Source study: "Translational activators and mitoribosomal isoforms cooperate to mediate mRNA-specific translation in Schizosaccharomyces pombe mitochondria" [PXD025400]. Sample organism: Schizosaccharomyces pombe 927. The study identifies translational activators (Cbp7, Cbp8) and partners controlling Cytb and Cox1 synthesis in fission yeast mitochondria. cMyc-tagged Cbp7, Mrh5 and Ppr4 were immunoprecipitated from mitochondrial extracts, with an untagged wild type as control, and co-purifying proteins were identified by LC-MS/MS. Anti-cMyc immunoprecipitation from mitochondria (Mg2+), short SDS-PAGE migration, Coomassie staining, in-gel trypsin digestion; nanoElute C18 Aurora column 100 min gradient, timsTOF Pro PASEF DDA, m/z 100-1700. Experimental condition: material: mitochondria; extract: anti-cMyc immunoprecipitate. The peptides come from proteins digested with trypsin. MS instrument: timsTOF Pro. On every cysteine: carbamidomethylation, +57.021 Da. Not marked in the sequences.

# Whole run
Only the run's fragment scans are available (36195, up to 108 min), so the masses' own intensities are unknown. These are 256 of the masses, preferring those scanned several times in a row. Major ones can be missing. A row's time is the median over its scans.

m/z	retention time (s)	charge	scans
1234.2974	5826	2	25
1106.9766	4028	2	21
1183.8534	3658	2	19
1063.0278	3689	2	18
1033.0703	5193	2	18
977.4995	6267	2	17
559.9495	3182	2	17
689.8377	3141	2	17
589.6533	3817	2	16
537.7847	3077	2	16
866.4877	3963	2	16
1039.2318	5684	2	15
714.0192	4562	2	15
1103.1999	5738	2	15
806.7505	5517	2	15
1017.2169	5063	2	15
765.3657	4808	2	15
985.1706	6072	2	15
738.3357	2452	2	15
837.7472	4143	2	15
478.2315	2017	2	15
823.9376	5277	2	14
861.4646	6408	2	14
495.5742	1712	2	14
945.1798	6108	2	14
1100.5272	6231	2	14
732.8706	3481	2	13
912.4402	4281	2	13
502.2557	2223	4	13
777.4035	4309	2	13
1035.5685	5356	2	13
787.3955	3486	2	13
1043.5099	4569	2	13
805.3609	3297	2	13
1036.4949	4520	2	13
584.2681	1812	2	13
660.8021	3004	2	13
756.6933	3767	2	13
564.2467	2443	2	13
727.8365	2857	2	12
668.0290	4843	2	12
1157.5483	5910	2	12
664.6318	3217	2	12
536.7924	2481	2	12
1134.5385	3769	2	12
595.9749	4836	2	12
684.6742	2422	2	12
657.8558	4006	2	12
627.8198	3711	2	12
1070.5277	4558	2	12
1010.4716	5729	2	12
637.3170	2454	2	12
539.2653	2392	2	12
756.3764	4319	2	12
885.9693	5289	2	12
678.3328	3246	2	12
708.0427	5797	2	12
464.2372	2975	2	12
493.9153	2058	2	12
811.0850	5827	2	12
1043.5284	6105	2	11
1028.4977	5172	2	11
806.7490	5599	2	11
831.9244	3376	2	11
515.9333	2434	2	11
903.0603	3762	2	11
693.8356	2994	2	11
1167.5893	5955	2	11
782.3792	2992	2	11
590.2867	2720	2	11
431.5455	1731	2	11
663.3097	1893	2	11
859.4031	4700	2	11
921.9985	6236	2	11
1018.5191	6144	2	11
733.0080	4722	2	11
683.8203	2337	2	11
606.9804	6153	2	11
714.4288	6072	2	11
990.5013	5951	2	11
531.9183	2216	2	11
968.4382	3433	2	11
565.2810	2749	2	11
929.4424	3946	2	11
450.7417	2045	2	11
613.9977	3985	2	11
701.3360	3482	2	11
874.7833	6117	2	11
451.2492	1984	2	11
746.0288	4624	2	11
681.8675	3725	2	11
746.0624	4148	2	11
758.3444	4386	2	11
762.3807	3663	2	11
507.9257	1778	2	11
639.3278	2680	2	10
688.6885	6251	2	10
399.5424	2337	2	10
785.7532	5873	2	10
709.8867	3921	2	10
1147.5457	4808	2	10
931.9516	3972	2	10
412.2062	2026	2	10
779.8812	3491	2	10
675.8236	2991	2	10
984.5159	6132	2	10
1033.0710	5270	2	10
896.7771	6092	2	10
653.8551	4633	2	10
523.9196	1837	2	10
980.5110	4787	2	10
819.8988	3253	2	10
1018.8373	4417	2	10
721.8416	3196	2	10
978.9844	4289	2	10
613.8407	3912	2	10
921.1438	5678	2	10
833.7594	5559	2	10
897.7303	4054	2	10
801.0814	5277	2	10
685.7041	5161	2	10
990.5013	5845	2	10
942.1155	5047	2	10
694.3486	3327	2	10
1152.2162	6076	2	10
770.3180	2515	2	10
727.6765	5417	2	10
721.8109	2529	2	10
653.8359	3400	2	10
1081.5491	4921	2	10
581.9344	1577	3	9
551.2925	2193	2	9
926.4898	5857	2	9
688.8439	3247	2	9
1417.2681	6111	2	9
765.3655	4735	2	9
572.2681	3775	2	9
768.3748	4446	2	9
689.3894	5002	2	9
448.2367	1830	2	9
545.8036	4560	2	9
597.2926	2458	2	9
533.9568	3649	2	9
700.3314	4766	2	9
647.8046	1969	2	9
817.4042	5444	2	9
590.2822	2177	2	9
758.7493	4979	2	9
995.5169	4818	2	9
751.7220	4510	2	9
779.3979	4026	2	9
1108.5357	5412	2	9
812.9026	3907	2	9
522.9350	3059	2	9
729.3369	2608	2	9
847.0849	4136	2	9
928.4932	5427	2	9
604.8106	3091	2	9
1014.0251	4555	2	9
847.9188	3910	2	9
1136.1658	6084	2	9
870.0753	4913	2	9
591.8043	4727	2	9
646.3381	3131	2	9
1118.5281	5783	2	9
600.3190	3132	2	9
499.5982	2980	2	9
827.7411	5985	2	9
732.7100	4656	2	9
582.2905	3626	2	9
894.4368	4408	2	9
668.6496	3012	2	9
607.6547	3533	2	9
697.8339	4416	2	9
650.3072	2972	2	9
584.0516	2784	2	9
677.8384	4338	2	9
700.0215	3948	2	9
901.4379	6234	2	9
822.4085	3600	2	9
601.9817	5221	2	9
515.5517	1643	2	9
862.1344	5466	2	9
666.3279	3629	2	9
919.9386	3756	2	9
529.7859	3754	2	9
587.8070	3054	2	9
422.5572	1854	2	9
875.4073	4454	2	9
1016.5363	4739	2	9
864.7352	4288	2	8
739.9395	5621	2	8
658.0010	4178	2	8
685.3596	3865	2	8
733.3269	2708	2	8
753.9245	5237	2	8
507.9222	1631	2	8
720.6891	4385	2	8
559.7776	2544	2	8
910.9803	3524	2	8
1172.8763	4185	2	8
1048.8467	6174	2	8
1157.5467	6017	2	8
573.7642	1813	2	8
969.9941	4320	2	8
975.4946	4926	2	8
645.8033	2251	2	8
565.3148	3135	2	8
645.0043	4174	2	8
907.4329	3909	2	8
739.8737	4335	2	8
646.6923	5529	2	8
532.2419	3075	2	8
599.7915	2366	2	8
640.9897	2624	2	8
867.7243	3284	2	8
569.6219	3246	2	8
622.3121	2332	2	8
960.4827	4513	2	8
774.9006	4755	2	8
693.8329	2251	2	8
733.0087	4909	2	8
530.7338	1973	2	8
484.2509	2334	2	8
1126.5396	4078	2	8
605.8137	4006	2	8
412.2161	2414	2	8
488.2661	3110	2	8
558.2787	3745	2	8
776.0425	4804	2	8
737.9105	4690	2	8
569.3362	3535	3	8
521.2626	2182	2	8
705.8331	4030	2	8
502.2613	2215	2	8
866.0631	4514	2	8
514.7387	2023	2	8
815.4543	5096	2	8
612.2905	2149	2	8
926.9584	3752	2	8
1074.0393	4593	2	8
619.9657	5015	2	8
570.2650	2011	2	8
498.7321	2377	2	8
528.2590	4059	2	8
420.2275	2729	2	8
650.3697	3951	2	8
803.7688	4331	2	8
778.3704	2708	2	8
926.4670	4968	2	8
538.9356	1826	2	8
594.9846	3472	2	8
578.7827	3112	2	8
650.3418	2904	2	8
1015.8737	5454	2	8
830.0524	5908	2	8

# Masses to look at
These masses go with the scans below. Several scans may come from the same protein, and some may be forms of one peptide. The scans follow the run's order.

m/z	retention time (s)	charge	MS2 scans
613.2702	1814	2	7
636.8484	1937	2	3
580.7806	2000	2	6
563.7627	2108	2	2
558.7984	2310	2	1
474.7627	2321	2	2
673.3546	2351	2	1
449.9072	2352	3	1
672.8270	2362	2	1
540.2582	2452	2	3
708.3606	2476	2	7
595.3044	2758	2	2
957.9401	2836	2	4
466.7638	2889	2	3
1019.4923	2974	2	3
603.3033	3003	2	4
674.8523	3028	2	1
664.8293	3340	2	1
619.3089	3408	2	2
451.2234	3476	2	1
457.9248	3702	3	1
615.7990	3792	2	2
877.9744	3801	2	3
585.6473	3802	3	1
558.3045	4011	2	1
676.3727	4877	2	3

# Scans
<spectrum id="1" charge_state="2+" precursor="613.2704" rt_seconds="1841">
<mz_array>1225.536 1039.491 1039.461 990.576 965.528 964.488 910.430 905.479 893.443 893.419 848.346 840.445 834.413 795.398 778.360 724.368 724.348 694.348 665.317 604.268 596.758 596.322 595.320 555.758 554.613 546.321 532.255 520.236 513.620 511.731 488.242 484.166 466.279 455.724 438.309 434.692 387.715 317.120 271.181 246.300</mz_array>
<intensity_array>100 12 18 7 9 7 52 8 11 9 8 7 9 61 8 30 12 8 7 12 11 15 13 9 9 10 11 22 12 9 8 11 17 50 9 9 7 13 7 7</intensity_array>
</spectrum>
Sequence: DAEDAEEKYR (0.99)
Source protein: Protein lsd90 (lsd90, A9ZLL8)
Ions assigned:
y7^2	455.724
y3	466.279
b5-18	484.166
y8-17^2	511.731
y8^2	520.236
y9^2	555.758
y4	595.320
precursor-18^2	604.268
y5	724.368
y6-17	778.360
y6	795.398
y7	910.430
y8	1039.461
precursor	1225.536

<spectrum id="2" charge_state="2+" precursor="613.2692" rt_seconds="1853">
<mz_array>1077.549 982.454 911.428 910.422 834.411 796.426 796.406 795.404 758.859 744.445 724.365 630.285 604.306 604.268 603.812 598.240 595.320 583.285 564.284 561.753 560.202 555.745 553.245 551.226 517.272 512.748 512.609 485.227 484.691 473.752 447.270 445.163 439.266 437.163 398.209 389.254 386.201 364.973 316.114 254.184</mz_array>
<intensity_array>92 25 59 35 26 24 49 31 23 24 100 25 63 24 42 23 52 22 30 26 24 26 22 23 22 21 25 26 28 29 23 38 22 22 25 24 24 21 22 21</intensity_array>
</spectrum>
Same precursor as scan 1 and at about the same time. Shared peaks include scan 1's y4, y5, y6 and y7.
Sequence: DAEDAEEKYR (0.90)
Source protein: Protein lsd90 (lsd90, A9ZLL8)
Ions assigned:
b3	316.114
y6^2	398.209
y4	595.320
precursor-18^2	604.268
y5	724.365
y6	795.404
y7	910.422

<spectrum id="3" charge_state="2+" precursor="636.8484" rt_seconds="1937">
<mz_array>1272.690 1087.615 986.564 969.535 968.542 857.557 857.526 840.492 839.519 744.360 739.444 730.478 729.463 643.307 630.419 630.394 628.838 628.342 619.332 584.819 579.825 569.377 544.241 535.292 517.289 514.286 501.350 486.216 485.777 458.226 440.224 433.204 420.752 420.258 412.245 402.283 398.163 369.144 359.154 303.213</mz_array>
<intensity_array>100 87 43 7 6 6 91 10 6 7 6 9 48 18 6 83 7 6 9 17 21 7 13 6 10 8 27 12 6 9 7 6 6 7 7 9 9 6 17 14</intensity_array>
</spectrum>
Sequence: NATEQVEVVKR (0.99)
Source protein: Protein lsd90 (lsd90, A9ZLL8)
Ions assigned:
y2	303.213
internal TEQ	359.154
b4-18	398.163
y3	402.283
y7-18^2	420.258
y7-17^2	420.752
internal TEQV	458.226
y4	501.350
b5	544.241
y10^2	579.825
precursor-17^2	628.342
precursor-17^2 iso1	628.838
y5	630.394
b6	643.307
y6	729.463
y7-18	839.519
y7-17	840.492
y7	857.526
y8-18	968.542
y8-17	969.535
y8	986.564
y9	1087.615
precursor	1272.690

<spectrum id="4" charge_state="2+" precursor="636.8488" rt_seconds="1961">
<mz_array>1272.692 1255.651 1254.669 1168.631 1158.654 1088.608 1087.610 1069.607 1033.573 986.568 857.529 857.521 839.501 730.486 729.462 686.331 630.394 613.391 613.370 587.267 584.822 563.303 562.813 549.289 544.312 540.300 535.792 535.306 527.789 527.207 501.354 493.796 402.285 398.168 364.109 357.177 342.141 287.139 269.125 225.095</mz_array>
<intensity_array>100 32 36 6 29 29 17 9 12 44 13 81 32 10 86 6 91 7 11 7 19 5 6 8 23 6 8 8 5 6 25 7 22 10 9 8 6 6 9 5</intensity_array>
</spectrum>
The same precursor as scan 3 and at about the same time. Recurring here: that scan's y3, y4, y5, y6, y7, y8 and y9.
Sequence: NATEQVEVVKR (0.99)
Source protein: Protein lsd90 (lsd90, A9ZLL8)
Ions assigned:
b3-18	269.125
b3	287.139
internal EQV	357.177
b4-18	398.168
y3	402.285
y8^2	493.796
y4	501.354
b5-17	527.207
y9-18^2	535.306
y9-17^2	535.792
y9^2	544.312
y5-17	613.370
y5	630.394
y6	729.462
y7-18	839.501
y7	857.521
y8	986.568
y9-18	1069.607
y9	1087.610
y10	1158.654
precursor	1272.692

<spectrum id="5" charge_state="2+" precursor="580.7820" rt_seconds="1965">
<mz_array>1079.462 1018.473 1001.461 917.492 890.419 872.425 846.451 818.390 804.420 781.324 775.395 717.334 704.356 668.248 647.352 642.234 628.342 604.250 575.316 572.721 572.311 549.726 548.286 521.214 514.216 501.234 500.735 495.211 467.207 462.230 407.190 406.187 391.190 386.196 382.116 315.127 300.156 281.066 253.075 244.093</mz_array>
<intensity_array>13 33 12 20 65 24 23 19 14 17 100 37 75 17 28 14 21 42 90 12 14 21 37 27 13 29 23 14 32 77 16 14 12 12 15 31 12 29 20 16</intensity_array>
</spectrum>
Sequence: AAQDAELASER (0.99)
Source protein: Protein lsd90 (lsd90, A9ZLL8)
Ions assigned:
internal QD	244.093
internal AQD	315.127
y3	391.190
y4	462.230
y9-18^2	500.735
y9-17^2	501.234
y5	575.316
y6	704.356
y7	775.395
y8-18	872.425
y8	890.419
y9-17	1001.461
y9	1018.473

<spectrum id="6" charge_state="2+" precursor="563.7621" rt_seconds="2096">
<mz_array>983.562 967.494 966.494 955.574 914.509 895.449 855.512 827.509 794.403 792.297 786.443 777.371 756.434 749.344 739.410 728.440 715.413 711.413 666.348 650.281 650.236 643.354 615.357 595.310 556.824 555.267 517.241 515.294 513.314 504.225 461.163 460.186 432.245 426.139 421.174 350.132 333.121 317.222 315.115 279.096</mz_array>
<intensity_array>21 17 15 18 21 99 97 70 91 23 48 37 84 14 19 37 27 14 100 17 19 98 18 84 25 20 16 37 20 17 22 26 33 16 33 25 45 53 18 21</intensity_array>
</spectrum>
Sequence: CATQAYDAVK (0.99)
Source protein: Protein lsd90 (lsd90, A9ZLL8)
Ions assigned:
b3-18	315.115
y3	317.222
b3	333.121
internal AYD	350.132
internal AYDA	421.174
y4	432.245
y5	595.310
y6	666.348
y7-17	777.371
b7-18	792.297
y7	794.403
y8	895.449
y9	966.494
y9 iso1	967.494

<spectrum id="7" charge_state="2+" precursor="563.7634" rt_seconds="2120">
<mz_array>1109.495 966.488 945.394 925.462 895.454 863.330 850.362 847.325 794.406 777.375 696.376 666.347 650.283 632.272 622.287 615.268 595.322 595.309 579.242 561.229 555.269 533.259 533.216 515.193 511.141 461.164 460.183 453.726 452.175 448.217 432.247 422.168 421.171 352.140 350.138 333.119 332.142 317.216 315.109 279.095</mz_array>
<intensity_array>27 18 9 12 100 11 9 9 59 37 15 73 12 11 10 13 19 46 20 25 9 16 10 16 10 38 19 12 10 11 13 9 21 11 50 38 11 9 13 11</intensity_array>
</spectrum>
Same precursor as scan 6 and at about the same time. The peaks in common include that scan's b3, y3, y4, y5, y6, y7, y8 and y9.
Sequence: CATQAYDAVK (0.99)
Source protein: Protein lsd90 (lsd90, A9ZLL8)
Ions assigned:
b3-18	315.109
y3	317.216
b3	333.119
internal AYD	350.138
internal AYDA	421.171
y4	432.247
b5-17	515.193
y5	595.309
y6	666.347
y7-17	777.375
y7	794.406
b8-18	863.330
y8	895.454
y9	966.488

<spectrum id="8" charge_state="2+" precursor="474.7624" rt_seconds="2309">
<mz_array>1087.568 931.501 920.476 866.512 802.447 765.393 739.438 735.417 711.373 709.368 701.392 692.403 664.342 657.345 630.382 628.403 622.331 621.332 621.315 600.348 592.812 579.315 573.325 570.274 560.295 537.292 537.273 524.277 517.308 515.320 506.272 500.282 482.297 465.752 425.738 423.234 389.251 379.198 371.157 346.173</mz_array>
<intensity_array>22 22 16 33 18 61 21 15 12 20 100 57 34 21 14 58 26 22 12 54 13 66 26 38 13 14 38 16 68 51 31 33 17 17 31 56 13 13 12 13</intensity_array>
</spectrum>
Sequence: QQLAM(ox)LTK (0.90)
Source protein: Protein lsd90 (lsd90, A9ZLL8)
Ions assigned:
b4-18	423.234
precursor-18^2	465.752
y5-64	515.320
b5-18	570.274
y5	579.315
y6-64	628.403
y6	692.403
y7-18	802.447
Likely also present: ALTM(ox)QLTR [z=2] - y3 389.251, y4 517.308, y5 664.342, y6 765.393

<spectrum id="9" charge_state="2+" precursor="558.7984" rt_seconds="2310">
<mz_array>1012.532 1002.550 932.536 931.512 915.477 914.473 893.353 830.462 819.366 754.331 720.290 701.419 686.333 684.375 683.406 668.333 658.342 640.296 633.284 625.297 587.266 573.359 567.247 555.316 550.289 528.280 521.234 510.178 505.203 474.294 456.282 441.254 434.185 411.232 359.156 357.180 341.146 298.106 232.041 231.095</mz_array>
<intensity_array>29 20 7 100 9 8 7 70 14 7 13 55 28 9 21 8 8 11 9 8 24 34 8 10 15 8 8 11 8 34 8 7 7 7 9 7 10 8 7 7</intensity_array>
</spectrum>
Against scan 3, this peptide measures about 156.10 Da lighter. Moved by the same mass: that scan's y5 to 474.294 (y4 here), y6 to 573.359 (y5 here), y7 to 701.419 (y6 here), y8 to 830.462 (y7 here), y9 to 931.512 (y8 here).
Sequence: NATEQVEVVK (0.99)
Source protein: Protein lsd90 (lsd90, A9ZLL8)
Ions assigned:
internal TEQ-18	341.146
internal EQV	357.180
internal TEQ	359.156
y4-18	456.282
y4	474.294
precursor-17^2	550.289
y5	573.359
b6-18	625.297
y6-18	683.406
y6	701.419
b7-18	754.331
y7	830.462
y8	931.512
y9	1002.550

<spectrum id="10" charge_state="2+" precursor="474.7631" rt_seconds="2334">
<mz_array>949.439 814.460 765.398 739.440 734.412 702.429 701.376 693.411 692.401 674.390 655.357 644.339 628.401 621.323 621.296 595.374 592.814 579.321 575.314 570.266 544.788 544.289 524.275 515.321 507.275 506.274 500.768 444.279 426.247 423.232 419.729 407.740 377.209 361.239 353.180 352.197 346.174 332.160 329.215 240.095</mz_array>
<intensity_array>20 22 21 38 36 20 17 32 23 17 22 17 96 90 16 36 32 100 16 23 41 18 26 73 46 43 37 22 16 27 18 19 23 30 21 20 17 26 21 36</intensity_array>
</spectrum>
Sequence: QQLAM(ox)LTK (0.99)
Source protein: Protein lsd90 (lsd90, A9ZLL8)
Ions assigned:
b2-17	240.095
b3-18	352.197
b3-17	353.180
y3	361.239
b4-18	423.232
y4-64	444.279
y5-64	515.321
b5-18	570.266
y5	579.321
y6-64	628.401
y6-18	674.390
y6	692.401
b6	701.376

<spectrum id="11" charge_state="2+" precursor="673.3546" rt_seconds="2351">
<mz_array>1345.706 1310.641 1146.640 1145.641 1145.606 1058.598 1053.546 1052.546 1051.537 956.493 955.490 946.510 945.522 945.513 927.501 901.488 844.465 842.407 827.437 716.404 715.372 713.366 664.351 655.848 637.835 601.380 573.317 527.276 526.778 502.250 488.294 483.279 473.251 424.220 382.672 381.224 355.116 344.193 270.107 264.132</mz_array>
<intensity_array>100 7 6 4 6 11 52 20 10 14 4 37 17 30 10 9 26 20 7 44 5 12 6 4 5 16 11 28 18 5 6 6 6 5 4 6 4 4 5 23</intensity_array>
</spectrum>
Sequence: AESITQDLNAKR (0.99)
Source protein: Protein lsd90 (lsd90, A9ZLL8)
Ions assigned:
b3-18	270.107
y8^2	473.251
y4	488.294
b5	502.250
y10^2	573.317
y5	601.380
y11^2	637.835
precursor-18^2	664.351
y6	716.404
y7-17	827.437
y7	844.465
y8-18	927.501
y8	945.513
y9	1058.598
y10	1145.641
precursor	1345.706

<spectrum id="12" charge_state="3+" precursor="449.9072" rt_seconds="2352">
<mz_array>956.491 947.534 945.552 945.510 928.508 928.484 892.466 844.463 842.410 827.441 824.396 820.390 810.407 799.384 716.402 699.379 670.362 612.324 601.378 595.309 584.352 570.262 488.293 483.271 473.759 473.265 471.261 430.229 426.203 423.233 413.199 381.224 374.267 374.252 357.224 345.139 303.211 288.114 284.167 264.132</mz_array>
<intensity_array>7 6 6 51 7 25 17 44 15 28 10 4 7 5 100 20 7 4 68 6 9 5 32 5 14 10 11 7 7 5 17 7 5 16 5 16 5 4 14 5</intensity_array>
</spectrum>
Sequence: AESITQDLNAKR isolated at M+2 (0.99)
Source protein: Protein lsd90 (lsd90, A9ZLL8)
Ions assigned:
b3	288.114
y2	303.211
internal TQD	345.139
y3-17	357.224
y3	374.252
internal SITQ	430.229
y4-17	471.261
y8^2	473.265
y4	488.293
y5-17	584.352
y5	601.378
y6-17	699.379
y6	716.402
y7-17	827.441
y7	844.463
y8-17	928.484
y8	945.510

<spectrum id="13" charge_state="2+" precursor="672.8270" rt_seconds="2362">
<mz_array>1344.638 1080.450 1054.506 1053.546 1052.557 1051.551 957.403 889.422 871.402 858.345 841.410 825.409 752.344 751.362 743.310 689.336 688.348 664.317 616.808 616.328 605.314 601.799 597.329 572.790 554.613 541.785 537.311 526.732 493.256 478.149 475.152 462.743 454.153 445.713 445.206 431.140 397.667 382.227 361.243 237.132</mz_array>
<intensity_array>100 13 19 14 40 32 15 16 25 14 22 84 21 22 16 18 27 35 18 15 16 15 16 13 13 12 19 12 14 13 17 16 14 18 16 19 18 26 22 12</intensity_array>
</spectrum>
Sequence: NLEVHM(ox)EDTLK (0.90)
Source protein: Protein lsd90 (lsd90, A9ZLL8)
Ions assigned:
y3	361.243
y7^2	445.206
y5	605.314
precursor-17^2	664.317
y6-64	688.348
y6	752.344
y7-64	825.409
y7-18	871.402
y7	889.422
precursor	1344.638

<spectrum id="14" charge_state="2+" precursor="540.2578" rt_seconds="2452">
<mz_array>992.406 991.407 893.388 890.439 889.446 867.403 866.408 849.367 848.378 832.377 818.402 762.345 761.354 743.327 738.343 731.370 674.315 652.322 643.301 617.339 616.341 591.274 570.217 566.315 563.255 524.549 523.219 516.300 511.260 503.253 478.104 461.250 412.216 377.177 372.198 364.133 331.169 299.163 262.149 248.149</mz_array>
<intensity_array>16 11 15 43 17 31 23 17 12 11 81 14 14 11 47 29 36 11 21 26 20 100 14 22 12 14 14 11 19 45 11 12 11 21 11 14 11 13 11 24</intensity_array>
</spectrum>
Sequence: VNQFDVDSR (0.99)
Source protein: Protein lsd90 (lsd90, A9ZLL8)
Ions assigned:
y2	262.149
y3	377.177
y5	591.274
y6	738.343
y7-18	848.378
y7-17	849.367
y7	866.408

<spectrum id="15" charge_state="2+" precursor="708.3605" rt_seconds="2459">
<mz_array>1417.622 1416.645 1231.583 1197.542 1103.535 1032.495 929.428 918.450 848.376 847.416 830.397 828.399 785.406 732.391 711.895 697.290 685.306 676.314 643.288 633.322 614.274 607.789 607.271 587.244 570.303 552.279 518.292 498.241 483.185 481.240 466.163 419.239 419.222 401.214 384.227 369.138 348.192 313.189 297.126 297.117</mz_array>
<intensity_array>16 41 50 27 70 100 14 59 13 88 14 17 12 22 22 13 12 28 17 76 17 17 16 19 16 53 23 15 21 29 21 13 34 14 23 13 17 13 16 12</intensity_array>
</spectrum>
Sequence: LAQANADVDVANSK (0.99)
Source protein: Protein lsd90 (lsd90, A9ZLL8)
Ions assigned:
b3	313.189
y3	348.192
b4	384.227
y4-18	401.214
y4	419.222
b5-17	481.240
y5	518.292
y11^2	552.279
y12-17^2	607.789
y6	633.322
y7	732.391
y8-17	830.397
y8	847.416
y9	918.450
y10	1032.495
y11	1103.535
y12	1231.583

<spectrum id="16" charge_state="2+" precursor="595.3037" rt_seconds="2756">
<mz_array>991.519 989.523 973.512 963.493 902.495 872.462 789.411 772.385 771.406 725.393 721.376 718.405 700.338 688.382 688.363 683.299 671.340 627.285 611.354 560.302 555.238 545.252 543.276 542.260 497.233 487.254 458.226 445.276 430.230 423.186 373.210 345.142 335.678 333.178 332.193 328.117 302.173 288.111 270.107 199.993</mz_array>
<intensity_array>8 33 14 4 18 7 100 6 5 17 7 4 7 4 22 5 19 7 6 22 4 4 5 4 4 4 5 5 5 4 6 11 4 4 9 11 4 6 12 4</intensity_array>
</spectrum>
Against scan 11, this peptide measures about 156.10 Da lighter. Shifted by that mass: that scan's y4 to 332.193 (y3 here), y5 to 445.276 (y4 here), y6 to 560.302 (y5 here), y7 to 688.363 (y6 here), y8 to 789.411 (y7 here).
Sequence: AESITQDLNAK (0.99)
Source protein: Protein lsd90 (lsd90, A9ZLL8)
Ions assigned:
b3-18	270.107
internal SIT	302.173
y3	332.193
y6-18^2	335.678
internal TQD	345.142
internal SITQ	430.230
y4	445.276
internal ITQD	458.226
y5-17	543.276
y5	560.302
y6-17	671.340
y6	688.363
y7-18	771.406
y7-17	772.385
y7	789.411
y8	902.495
y9	989.523

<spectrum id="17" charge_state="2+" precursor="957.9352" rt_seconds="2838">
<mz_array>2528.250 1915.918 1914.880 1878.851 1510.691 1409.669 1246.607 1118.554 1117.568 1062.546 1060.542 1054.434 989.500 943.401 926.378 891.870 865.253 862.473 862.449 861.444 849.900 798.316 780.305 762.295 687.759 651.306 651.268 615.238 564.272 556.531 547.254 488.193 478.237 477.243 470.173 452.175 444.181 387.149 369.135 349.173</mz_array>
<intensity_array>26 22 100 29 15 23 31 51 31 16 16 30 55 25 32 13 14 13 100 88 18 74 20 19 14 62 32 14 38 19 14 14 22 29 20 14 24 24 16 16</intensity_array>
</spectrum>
Sequence: DTTSTYEGAQPLSSQSSR (0.99)
Source protein: Protein lsd90 (lsd90, A9ZLL8)
Ions assigned:
b4-18	387.149
y4	477.243
b5-18	488.193
y5-17	547.254
y5	564.272
b6-18	651.268
y6	651.306
b7-18	780.305
b7	798.316
y16^2	849.900
y8	861.444
b9	926.378
y9	989.500
b10	1054.434
y10	1060.542
y11	1117.568
y12	1246.607
y13	1409.669
precursor	1914.880

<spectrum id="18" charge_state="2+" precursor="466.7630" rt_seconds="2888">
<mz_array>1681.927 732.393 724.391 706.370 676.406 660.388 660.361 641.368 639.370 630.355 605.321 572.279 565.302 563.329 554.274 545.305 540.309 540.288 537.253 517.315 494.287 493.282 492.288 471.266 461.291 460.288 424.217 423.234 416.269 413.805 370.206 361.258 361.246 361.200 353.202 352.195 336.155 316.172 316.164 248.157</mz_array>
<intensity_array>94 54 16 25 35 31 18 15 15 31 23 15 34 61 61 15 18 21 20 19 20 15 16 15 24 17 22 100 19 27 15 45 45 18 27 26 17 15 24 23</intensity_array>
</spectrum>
Compared with scan 10, the neutral mass is about 16.00 Da lighter. Recurring here: scan 10's y3. Moved by the same mass: scan 10's y5 to 563.329, y6 to 676.406.
Sequence: QQLAMLTK (0.99)
Source protein: Protein lsd90 (lsd90, A9ZLL8)
Ions assigned:
y2	248.157
b3-18	352.195
y3	361.246
b3	370.206
b4-18	423.234
b4-17	424.217
y4	492.288
y5-18	545.305
b5-18	554.274
y5	563.329
b5	572.279
y6	676.406

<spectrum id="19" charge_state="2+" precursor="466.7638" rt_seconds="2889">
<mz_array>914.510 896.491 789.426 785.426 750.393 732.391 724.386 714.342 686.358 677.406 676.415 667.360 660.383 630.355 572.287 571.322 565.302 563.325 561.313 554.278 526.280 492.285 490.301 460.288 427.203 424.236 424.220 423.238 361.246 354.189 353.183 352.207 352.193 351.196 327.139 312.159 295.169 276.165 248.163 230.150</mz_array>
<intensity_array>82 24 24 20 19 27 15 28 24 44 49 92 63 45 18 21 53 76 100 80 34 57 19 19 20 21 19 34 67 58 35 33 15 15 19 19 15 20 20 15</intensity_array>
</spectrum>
Same precursor as scan 18 and at about the same time. Shared peaks include that scan's b5, y2, y3, y4, y5 and y6.
Sequence: QQLAMLTK (0.99)
Source protein: Protein lsd90 (lsd90, A9ZLL8)
Ions assigned:
y2-18	230.150
y2	248.163
b3-18	352.193
b3-17	353.183
y3	361.246
b4-18	423.238
b4-17	424.220
y4	492.285
b5-18	554.278
y5	563.325
b5	572.287
b6-18	667.360
y6	676.415

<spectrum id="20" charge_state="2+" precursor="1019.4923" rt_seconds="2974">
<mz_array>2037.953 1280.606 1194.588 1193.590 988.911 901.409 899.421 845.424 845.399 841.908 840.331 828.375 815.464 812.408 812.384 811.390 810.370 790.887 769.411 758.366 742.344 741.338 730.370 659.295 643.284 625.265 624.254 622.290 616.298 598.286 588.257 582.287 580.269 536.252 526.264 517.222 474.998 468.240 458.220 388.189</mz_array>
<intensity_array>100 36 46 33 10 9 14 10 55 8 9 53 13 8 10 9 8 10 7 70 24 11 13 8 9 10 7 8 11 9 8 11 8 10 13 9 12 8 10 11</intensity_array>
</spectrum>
Sequence: AAVDTSNVSPPSTQTGGYASK (0.90)
Source protein: Protein lsd90 (lsd90, A9ZLL8)
Ions assigned:
b5	458.220
y4	468.240
y6	582.287
b7	659.295
a8	730.370
b8-17	741.338
b8	758.366
y16^2	790.887
y8	811.390
b9-17	828.375
b9	845.399
y12	1193.590
y12 iso1	1194.588
y13	1280.606
precursor	2037.953

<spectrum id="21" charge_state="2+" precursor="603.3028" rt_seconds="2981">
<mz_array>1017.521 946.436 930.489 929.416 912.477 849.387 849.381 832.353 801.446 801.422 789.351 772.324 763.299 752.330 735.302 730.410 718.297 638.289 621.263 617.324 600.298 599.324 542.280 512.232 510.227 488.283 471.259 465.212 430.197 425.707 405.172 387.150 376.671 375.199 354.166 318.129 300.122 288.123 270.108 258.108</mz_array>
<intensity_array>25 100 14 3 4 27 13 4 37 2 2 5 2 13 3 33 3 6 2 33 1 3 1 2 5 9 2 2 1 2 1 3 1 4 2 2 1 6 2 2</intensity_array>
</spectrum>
Sequence: STSEALELEAR (0.99)
Source protein: Protein lsd90 (lsd90, A9ZLL8)
Ions assigned:
b3-18	258.108
internal TSE	318.129
y3	375.199
b4-18	387.150
y4-17	471.259
y4	488.283
y5-17	600.298
y5	617.324
y6	730.410
y7	801.446
y8-18	912.477
y8	930.489
y9	1017.521
Likely also present: LFPPNQGYDR [z=2] - y5 638.289, y6 752.330, y7 849.387, y8 946.436

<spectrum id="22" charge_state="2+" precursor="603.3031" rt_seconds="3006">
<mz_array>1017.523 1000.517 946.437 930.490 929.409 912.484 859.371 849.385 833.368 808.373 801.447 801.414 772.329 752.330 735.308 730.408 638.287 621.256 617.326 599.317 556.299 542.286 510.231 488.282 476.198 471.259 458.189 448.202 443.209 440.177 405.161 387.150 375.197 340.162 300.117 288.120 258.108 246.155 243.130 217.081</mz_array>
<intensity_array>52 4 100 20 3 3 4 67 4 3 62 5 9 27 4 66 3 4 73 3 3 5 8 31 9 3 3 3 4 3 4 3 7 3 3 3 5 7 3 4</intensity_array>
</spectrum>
The same precursor as scan 21 and at about the same time. The peaks in common include that scan's y3, y4, y5, y6, y7, y8 and y9.
Sequence: STSEALELEAR (0.99)
Source protein: Protein lsd90 (lsd90, A9ZLL8)
Ions assigned:
internal SE	217.081
y2	246.155
b3-18	258.108
internal SEA	288.120
y3	375.197
b4-18	387.150
b4	405.161
a5	448.202
b5-18	458.189
y4-17	471.259
b5	476.198
y4	488.282
y5-18	599.317
y5	617.326
y6	730.408
y7	801.447
y8-18	912.484
y8	930.490
y9	1017.523
Likely also present: LFPPNQGYDR [z=2] - y4 510.231, y5 638.287, y6 752.330, y7 849.385, y8 946.437

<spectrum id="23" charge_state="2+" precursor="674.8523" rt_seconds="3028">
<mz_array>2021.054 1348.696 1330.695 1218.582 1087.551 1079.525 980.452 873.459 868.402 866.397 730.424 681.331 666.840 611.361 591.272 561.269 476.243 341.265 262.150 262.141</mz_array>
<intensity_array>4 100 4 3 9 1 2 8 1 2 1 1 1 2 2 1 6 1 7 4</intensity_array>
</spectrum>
Relative to scan 14, the neutral mass is about 269.19 Da heavier. The peaks in common include scan 14's y2, y5 and y7.
Sequence: LRVNQFDVDSR (0.99)
Source protein: Protein lsd90 (lsd90, A9ZLL8)
Ions assigned:
y2	262.150
a3	341.265
y4	476.243
y5	591.272
b5	611.361
y7	866.397
b7	873.459
b9	1087.551
y10-17	1218.582
precursor	1348.696

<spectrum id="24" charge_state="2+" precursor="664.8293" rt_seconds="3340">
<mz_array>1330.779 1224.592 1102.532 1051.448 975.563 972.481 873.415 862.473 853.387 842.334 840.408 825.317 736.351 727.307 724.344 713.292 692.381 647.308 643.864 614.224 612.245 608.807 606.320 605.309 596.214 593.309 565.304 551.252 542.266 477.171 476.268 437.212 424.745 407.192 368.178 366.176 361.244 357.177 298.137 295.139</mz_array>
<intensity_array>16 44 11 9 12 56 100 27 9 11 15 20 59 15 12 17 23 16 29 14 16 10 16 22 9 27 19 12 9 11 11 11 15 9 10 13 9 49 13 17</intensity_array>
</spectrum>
Compared with scan 13, the neutral mass is about 16.00 Da lighter. Shared peaks include scan 13's y3 and y5. Moved by the same mass, divided by the ion's charge: that scan's y6 to 736.351, y7 to 873.415, y7^2 to 437.212.
Sequence: NLEVHMEDTLK (0.99)
Source protein: Protein lsd90 (lsd90, A9ZLL8)
Ions assigned:
b3	357.177
y3	361.244
internal EVH	366.176
internal VHM	368.178
y7^2	437.212
y4	476.268
y9-18^2	542.266
b5	593.309
y5	605.309
b6	724.344
y6	736.351
b7	853.387
y7	873.415
y8	972.481
b9-18	1051.448

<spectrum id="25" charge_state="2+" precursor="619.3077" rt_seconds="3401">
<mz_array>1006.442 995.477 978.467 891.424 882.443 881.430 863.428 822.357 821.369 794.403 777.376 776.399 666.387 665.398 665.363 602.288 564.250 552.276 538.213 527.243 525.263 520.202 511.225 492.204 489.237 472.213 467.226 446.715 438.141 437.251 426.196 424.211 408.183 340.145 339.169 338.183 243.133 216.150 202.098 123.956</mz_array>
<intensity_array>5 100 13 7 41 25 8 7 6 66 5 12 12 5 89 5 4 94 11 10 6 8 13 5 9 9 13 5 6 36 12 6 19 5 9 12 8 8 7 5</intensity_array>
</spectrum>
Sequence: EINSEIDVYR (0.99)
Source protein: Protein lsd90 (lsd90, A9ZLL8)
Ions assigned:
b2	243.133
y2	338.183
b3-18	339.169
b3-17	340.145
b4-18	426.196
y3	437.251
y8-18^2	489.237
y4	552.276
y5	665.363
y6-18	776.399
y6-17	777.376
y6	794.403
y7-18	863.428
y7	881.430
y8-17	978.467
y8	995.477

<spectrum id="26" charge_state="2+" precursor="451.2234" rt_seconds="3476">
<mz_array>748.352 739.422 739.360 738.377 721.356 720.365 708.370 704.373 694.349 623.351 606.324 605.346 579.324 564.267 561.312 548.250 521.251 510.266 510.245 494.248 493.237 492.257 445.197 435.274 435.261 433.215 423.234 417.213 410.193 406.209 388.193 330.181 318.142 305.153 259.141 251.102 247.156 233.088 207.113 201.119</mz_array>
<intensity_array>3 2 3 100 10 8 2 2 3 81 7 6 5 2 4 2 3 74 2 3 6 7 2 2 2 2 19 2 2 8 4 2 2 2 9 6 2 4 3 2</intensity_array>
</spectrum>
Sequence: YDLSFTR (0.99)
Source protein: UPF0674 endoplasmic reticulum membrane protein C2G5.01 (SPBC2G5.01, O94280)
Ions assigned:
a2	251.102
y2-17	259.141
y3-17	406.209
y3	423.234
y4-18	492.257
y4-17	493.237
y4	510.266
y5-18	605.346
y5-17	606.324
y5	623.351
y6-18	720.365
y6-17	721.356
y6	738.377

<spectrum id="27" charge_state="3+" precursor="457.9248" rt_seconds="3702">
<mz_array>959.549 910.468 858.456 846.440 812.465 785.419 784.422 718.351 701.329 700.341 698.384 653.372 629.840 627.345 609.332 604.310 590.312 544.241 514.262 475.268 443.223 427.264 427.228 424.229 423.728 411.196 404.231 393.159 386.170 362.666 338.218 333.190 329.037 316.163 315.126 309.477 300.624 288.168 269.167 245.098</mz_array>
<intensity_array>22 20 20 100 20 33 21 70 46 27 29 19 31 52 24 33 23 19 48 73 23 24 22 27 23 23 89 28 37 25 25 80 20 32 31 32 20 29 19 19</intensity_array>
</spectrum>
Sequence: LDIALKNEAAWK (0.99)
Source protein: Protein lsd90 (lsd90, A9ZLL8)
Ions assigned:
y2-17	316.163
y2	333.190
internal NEAA	386.170
y3	404.231
y7^2	423.728
internal ALKN	427.264
internal KNEA	443.223
y4	475.268
y5	604.310
y11^2	629.840
y6-18	700.341
y6-17	701.329
y6	718.351
y7	846.440
y8	959.549

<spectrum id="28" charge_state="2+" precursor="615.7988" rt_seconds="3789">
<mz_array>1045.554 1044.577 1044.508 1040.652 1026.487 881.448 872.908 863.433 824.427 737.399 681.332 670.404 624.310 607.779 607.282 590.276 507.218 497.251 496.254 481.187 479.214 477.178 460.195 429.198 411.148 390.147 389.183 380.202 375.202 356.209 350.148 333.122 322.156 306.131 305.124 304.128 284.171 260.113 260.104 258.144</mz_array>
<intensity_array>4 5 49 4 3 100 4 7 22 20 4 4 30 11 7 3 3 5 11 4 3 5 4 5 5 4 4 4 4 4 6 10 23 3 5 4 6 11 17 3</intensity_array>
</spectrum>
Sequence: WYGSLQSSFR (0.99)
Source protein: UPF0674 endoplasmic reticulum membrane protein C2G5.01 (SPBC2G5.01, O94280)
Ions assigned:
internal GSL	258.144
a2	322.156
b2	350.148
y4	496.254
b5	607.282
y5	624.310
y6	737.399
y7	824.427
y8-18	863.433
y8	881.448
y9-18	1026.487
y9	1044.508

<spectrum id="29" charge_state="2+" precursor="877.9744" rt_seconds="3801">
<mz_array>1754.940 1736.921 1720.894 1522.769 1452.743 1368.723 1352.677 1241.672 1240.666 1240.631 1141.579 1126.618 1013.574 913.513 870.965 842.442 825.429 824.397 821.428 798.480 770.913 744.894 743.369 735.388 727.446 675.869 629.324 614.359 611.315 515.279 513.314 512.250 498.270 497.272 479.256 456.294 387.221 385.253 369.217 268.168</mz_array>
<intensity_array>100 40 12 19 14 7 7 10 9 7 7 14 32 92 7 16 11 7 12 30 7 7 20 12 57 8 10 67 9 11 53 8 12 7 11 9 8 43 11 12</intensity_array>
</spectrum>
Sequence: ITATQNNVDALTGAPIR (0.99)
Source protein: Protein lsd90 (lsd90, A9ZLL8)
Ions assigned:
b3-18	268.168
b4-18	369.217
y3	385.253
b4	387.221
y4	456.294
b5-18	497.272
y5	513.314
b5	515.279
b6-18	611.315
y6	614.359
b6	629.324
y13-18^2	675.869
y7	727.446
y14^2	735.388
b7	743.369
y15^2	770.913
y8	798.480
y16^2	821.428
b8	842.442
y9	913.513
y11	1126.618
b11	1141.579
y12	1240.666
y12 iso1	1241.672
b14-18	1352.677
y13	1368.723
y14-17	1452.743
precursor	1754.940

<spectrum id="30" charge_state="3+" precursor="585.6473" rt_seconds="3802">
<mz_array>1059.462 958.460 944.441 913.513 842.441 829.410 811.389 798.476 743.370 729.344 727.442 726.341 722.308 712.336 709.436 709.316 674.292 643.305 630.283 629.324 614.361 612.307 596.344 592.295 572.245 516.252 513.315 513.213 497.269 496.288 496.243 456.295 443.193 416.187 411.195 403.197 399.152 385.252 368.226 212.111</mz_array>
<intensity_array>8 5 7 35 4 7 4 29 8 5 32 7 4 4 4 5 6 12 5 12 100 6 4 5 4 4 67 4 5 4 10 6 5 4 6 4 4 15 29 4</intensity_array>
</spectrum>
The same neutral mass as scan 29, in a different charge state and at about the same time. The peaks in common include scan 29's b8, y3, y4, y5, y6, y7, y8 and y9.
Sequence: ITATQNNVDALTGAPIR (0.99)
Source protein: Protein lsd90 (lsd90, A9ZLL8)
Ions assigned:
y3-17	368.226
y3	385.252
y4	456.295
y5-17	496.288
b5-18	497.269
y5	513.315
y6-18	596.344
b6-17	612.307
y6	614.361
b6	629.324
y7-18	709.436
b7-17	726.341
y7	727.442
b7	743.370
y8	798.476
b8	842.441
y9	913.513

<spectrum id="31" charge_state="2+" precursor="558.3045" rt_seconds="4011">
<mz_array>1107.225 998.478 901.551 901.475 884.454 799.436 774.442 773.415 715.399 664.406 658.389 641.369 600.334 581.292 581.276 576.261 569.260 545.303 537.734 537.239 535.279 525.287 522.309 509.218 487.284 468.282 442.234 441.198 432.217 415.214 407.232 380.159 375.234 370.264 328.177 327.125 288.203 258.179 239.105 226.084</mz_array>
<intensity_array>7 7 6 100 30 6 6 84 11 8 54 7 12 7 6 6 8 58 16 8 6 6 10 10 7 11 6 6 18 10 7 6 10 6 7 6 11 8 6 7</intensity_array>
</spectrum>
Sequence: TLQDLLEQR (0.99)
Source protein: Protein lsd90 (lsd90, A9ZLL8)
Ions assigned:
y3	432.217
b4-17	441.198
y7-18^2	442.234
y4	545.303
y5	658.389
y6	773.415
y7-17	884.454
y7	901.475

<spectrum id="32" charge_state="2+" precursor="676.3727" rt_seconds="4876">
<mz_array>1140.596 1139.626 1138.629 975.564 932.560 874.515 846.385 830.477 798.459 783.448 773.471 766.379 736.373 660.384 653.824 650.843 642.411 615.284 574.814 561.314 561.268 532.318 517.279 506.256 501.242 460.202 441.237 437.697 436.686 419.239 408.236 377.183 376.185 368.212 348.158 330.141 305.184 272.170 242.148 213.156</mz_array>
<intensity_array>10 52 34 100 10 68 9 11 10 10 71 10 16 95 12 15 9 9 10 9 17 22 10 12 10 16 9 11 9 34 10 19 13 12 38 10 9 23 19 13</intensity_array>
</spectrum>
Sequence: NVYTTLQLFPR (0.99)
Source protein: UPF0674 endoplasmic reticulum membrane protein C2G5.01 (SPBC2G5.01, O94280)
Ions assigned:
internal LQ	242.148
y2	272.170
b3	377.183
y3	419.239
b5-18	561.268
y5	660.384
y6	773.471
y7	874.515
y8	975.564
y9	1138.629

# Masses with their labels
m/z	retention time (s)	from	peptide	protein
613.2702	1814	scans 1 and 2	DAEDAEEKYR	lsd90
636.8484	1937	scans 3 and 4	NATEQVEVVKR	lsd90
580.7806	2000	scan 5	AAQDAELASER	lsd90
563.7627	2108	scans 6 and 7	CATQAYDAVK	lsd90
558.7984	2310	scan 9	NATEQVEVVK	lsd90
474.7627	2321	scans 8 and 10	QQLAM(ox)LTK	lsd90
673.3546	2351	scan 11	AESITQDLNAKR	lsd90
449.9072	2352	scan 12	AESITQDLNAKR isolated at M+2	lsd90
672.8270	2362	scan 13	NLEVHM(ox)EDTLK	lsd90
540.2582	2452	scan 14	VNQFDVDSR	lsd90
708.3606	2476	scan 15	LAQANADVDVANSK	lsd90
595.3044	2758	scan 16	AESITQDLNAK	lsd90
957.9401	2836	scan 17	DTTSTYEGAQPLSSQSSR	lsd90
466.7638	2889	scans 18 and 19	QQLAMLTK	lsd90
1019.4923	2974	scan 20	AAVDTSNVSPPSTQTGGYASK	lsd90
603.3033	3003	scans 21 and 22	STSEALELEAR	lsd90
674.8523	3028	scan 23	LRVNQFDVDSR	lsd90
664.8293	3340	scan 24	NLEVHMEDTLK	lsd90
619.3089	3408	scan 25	EINSEIDVYR	lsd90
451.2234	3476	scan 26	YDLSFTR	SPBC2G5.01
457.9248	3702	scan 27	LDIALKNEAAWK	lsd90
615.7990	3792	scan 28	WYGSLQSSFR	SPBC2G5.01
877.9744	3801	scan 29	ITATQNNVDALTGAPIR	lsd90
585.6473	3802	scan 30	ITATQNNVDALTGAPIR	lsd90
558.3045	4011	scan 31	TLQDLLEQR	lsd90
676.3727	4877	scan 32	NVYTTLQLFPR	SPBC2G5.01

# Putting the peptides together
- Scans 1, 2, 3, 4, 5, 6, 7, 8, 9, 10, 11, 12, 13, 14, 15, 16, 17, 18, 19, 20, 21, 22, 23, 24, 25, 27, 29, 30 and 31: 19 peptides of Protein lsd90 (lsd90, A9ZLL8). These scans cover residues 91-129, 138-154, 169-177, 201-211, 215-225, 264-289, 358-368, 376-396, 444-462, 466-475, 488-497 and 524-535 of its 757 residues.
- Scans 26, 28 and 32: 3 peptides of UPF0674 endoplasmic reticulum membrane protein C2G5.01 (SPBC2G5.01, O94280). These scans cover residues 80-89, 124-134 and 198-204 of its 374 residues.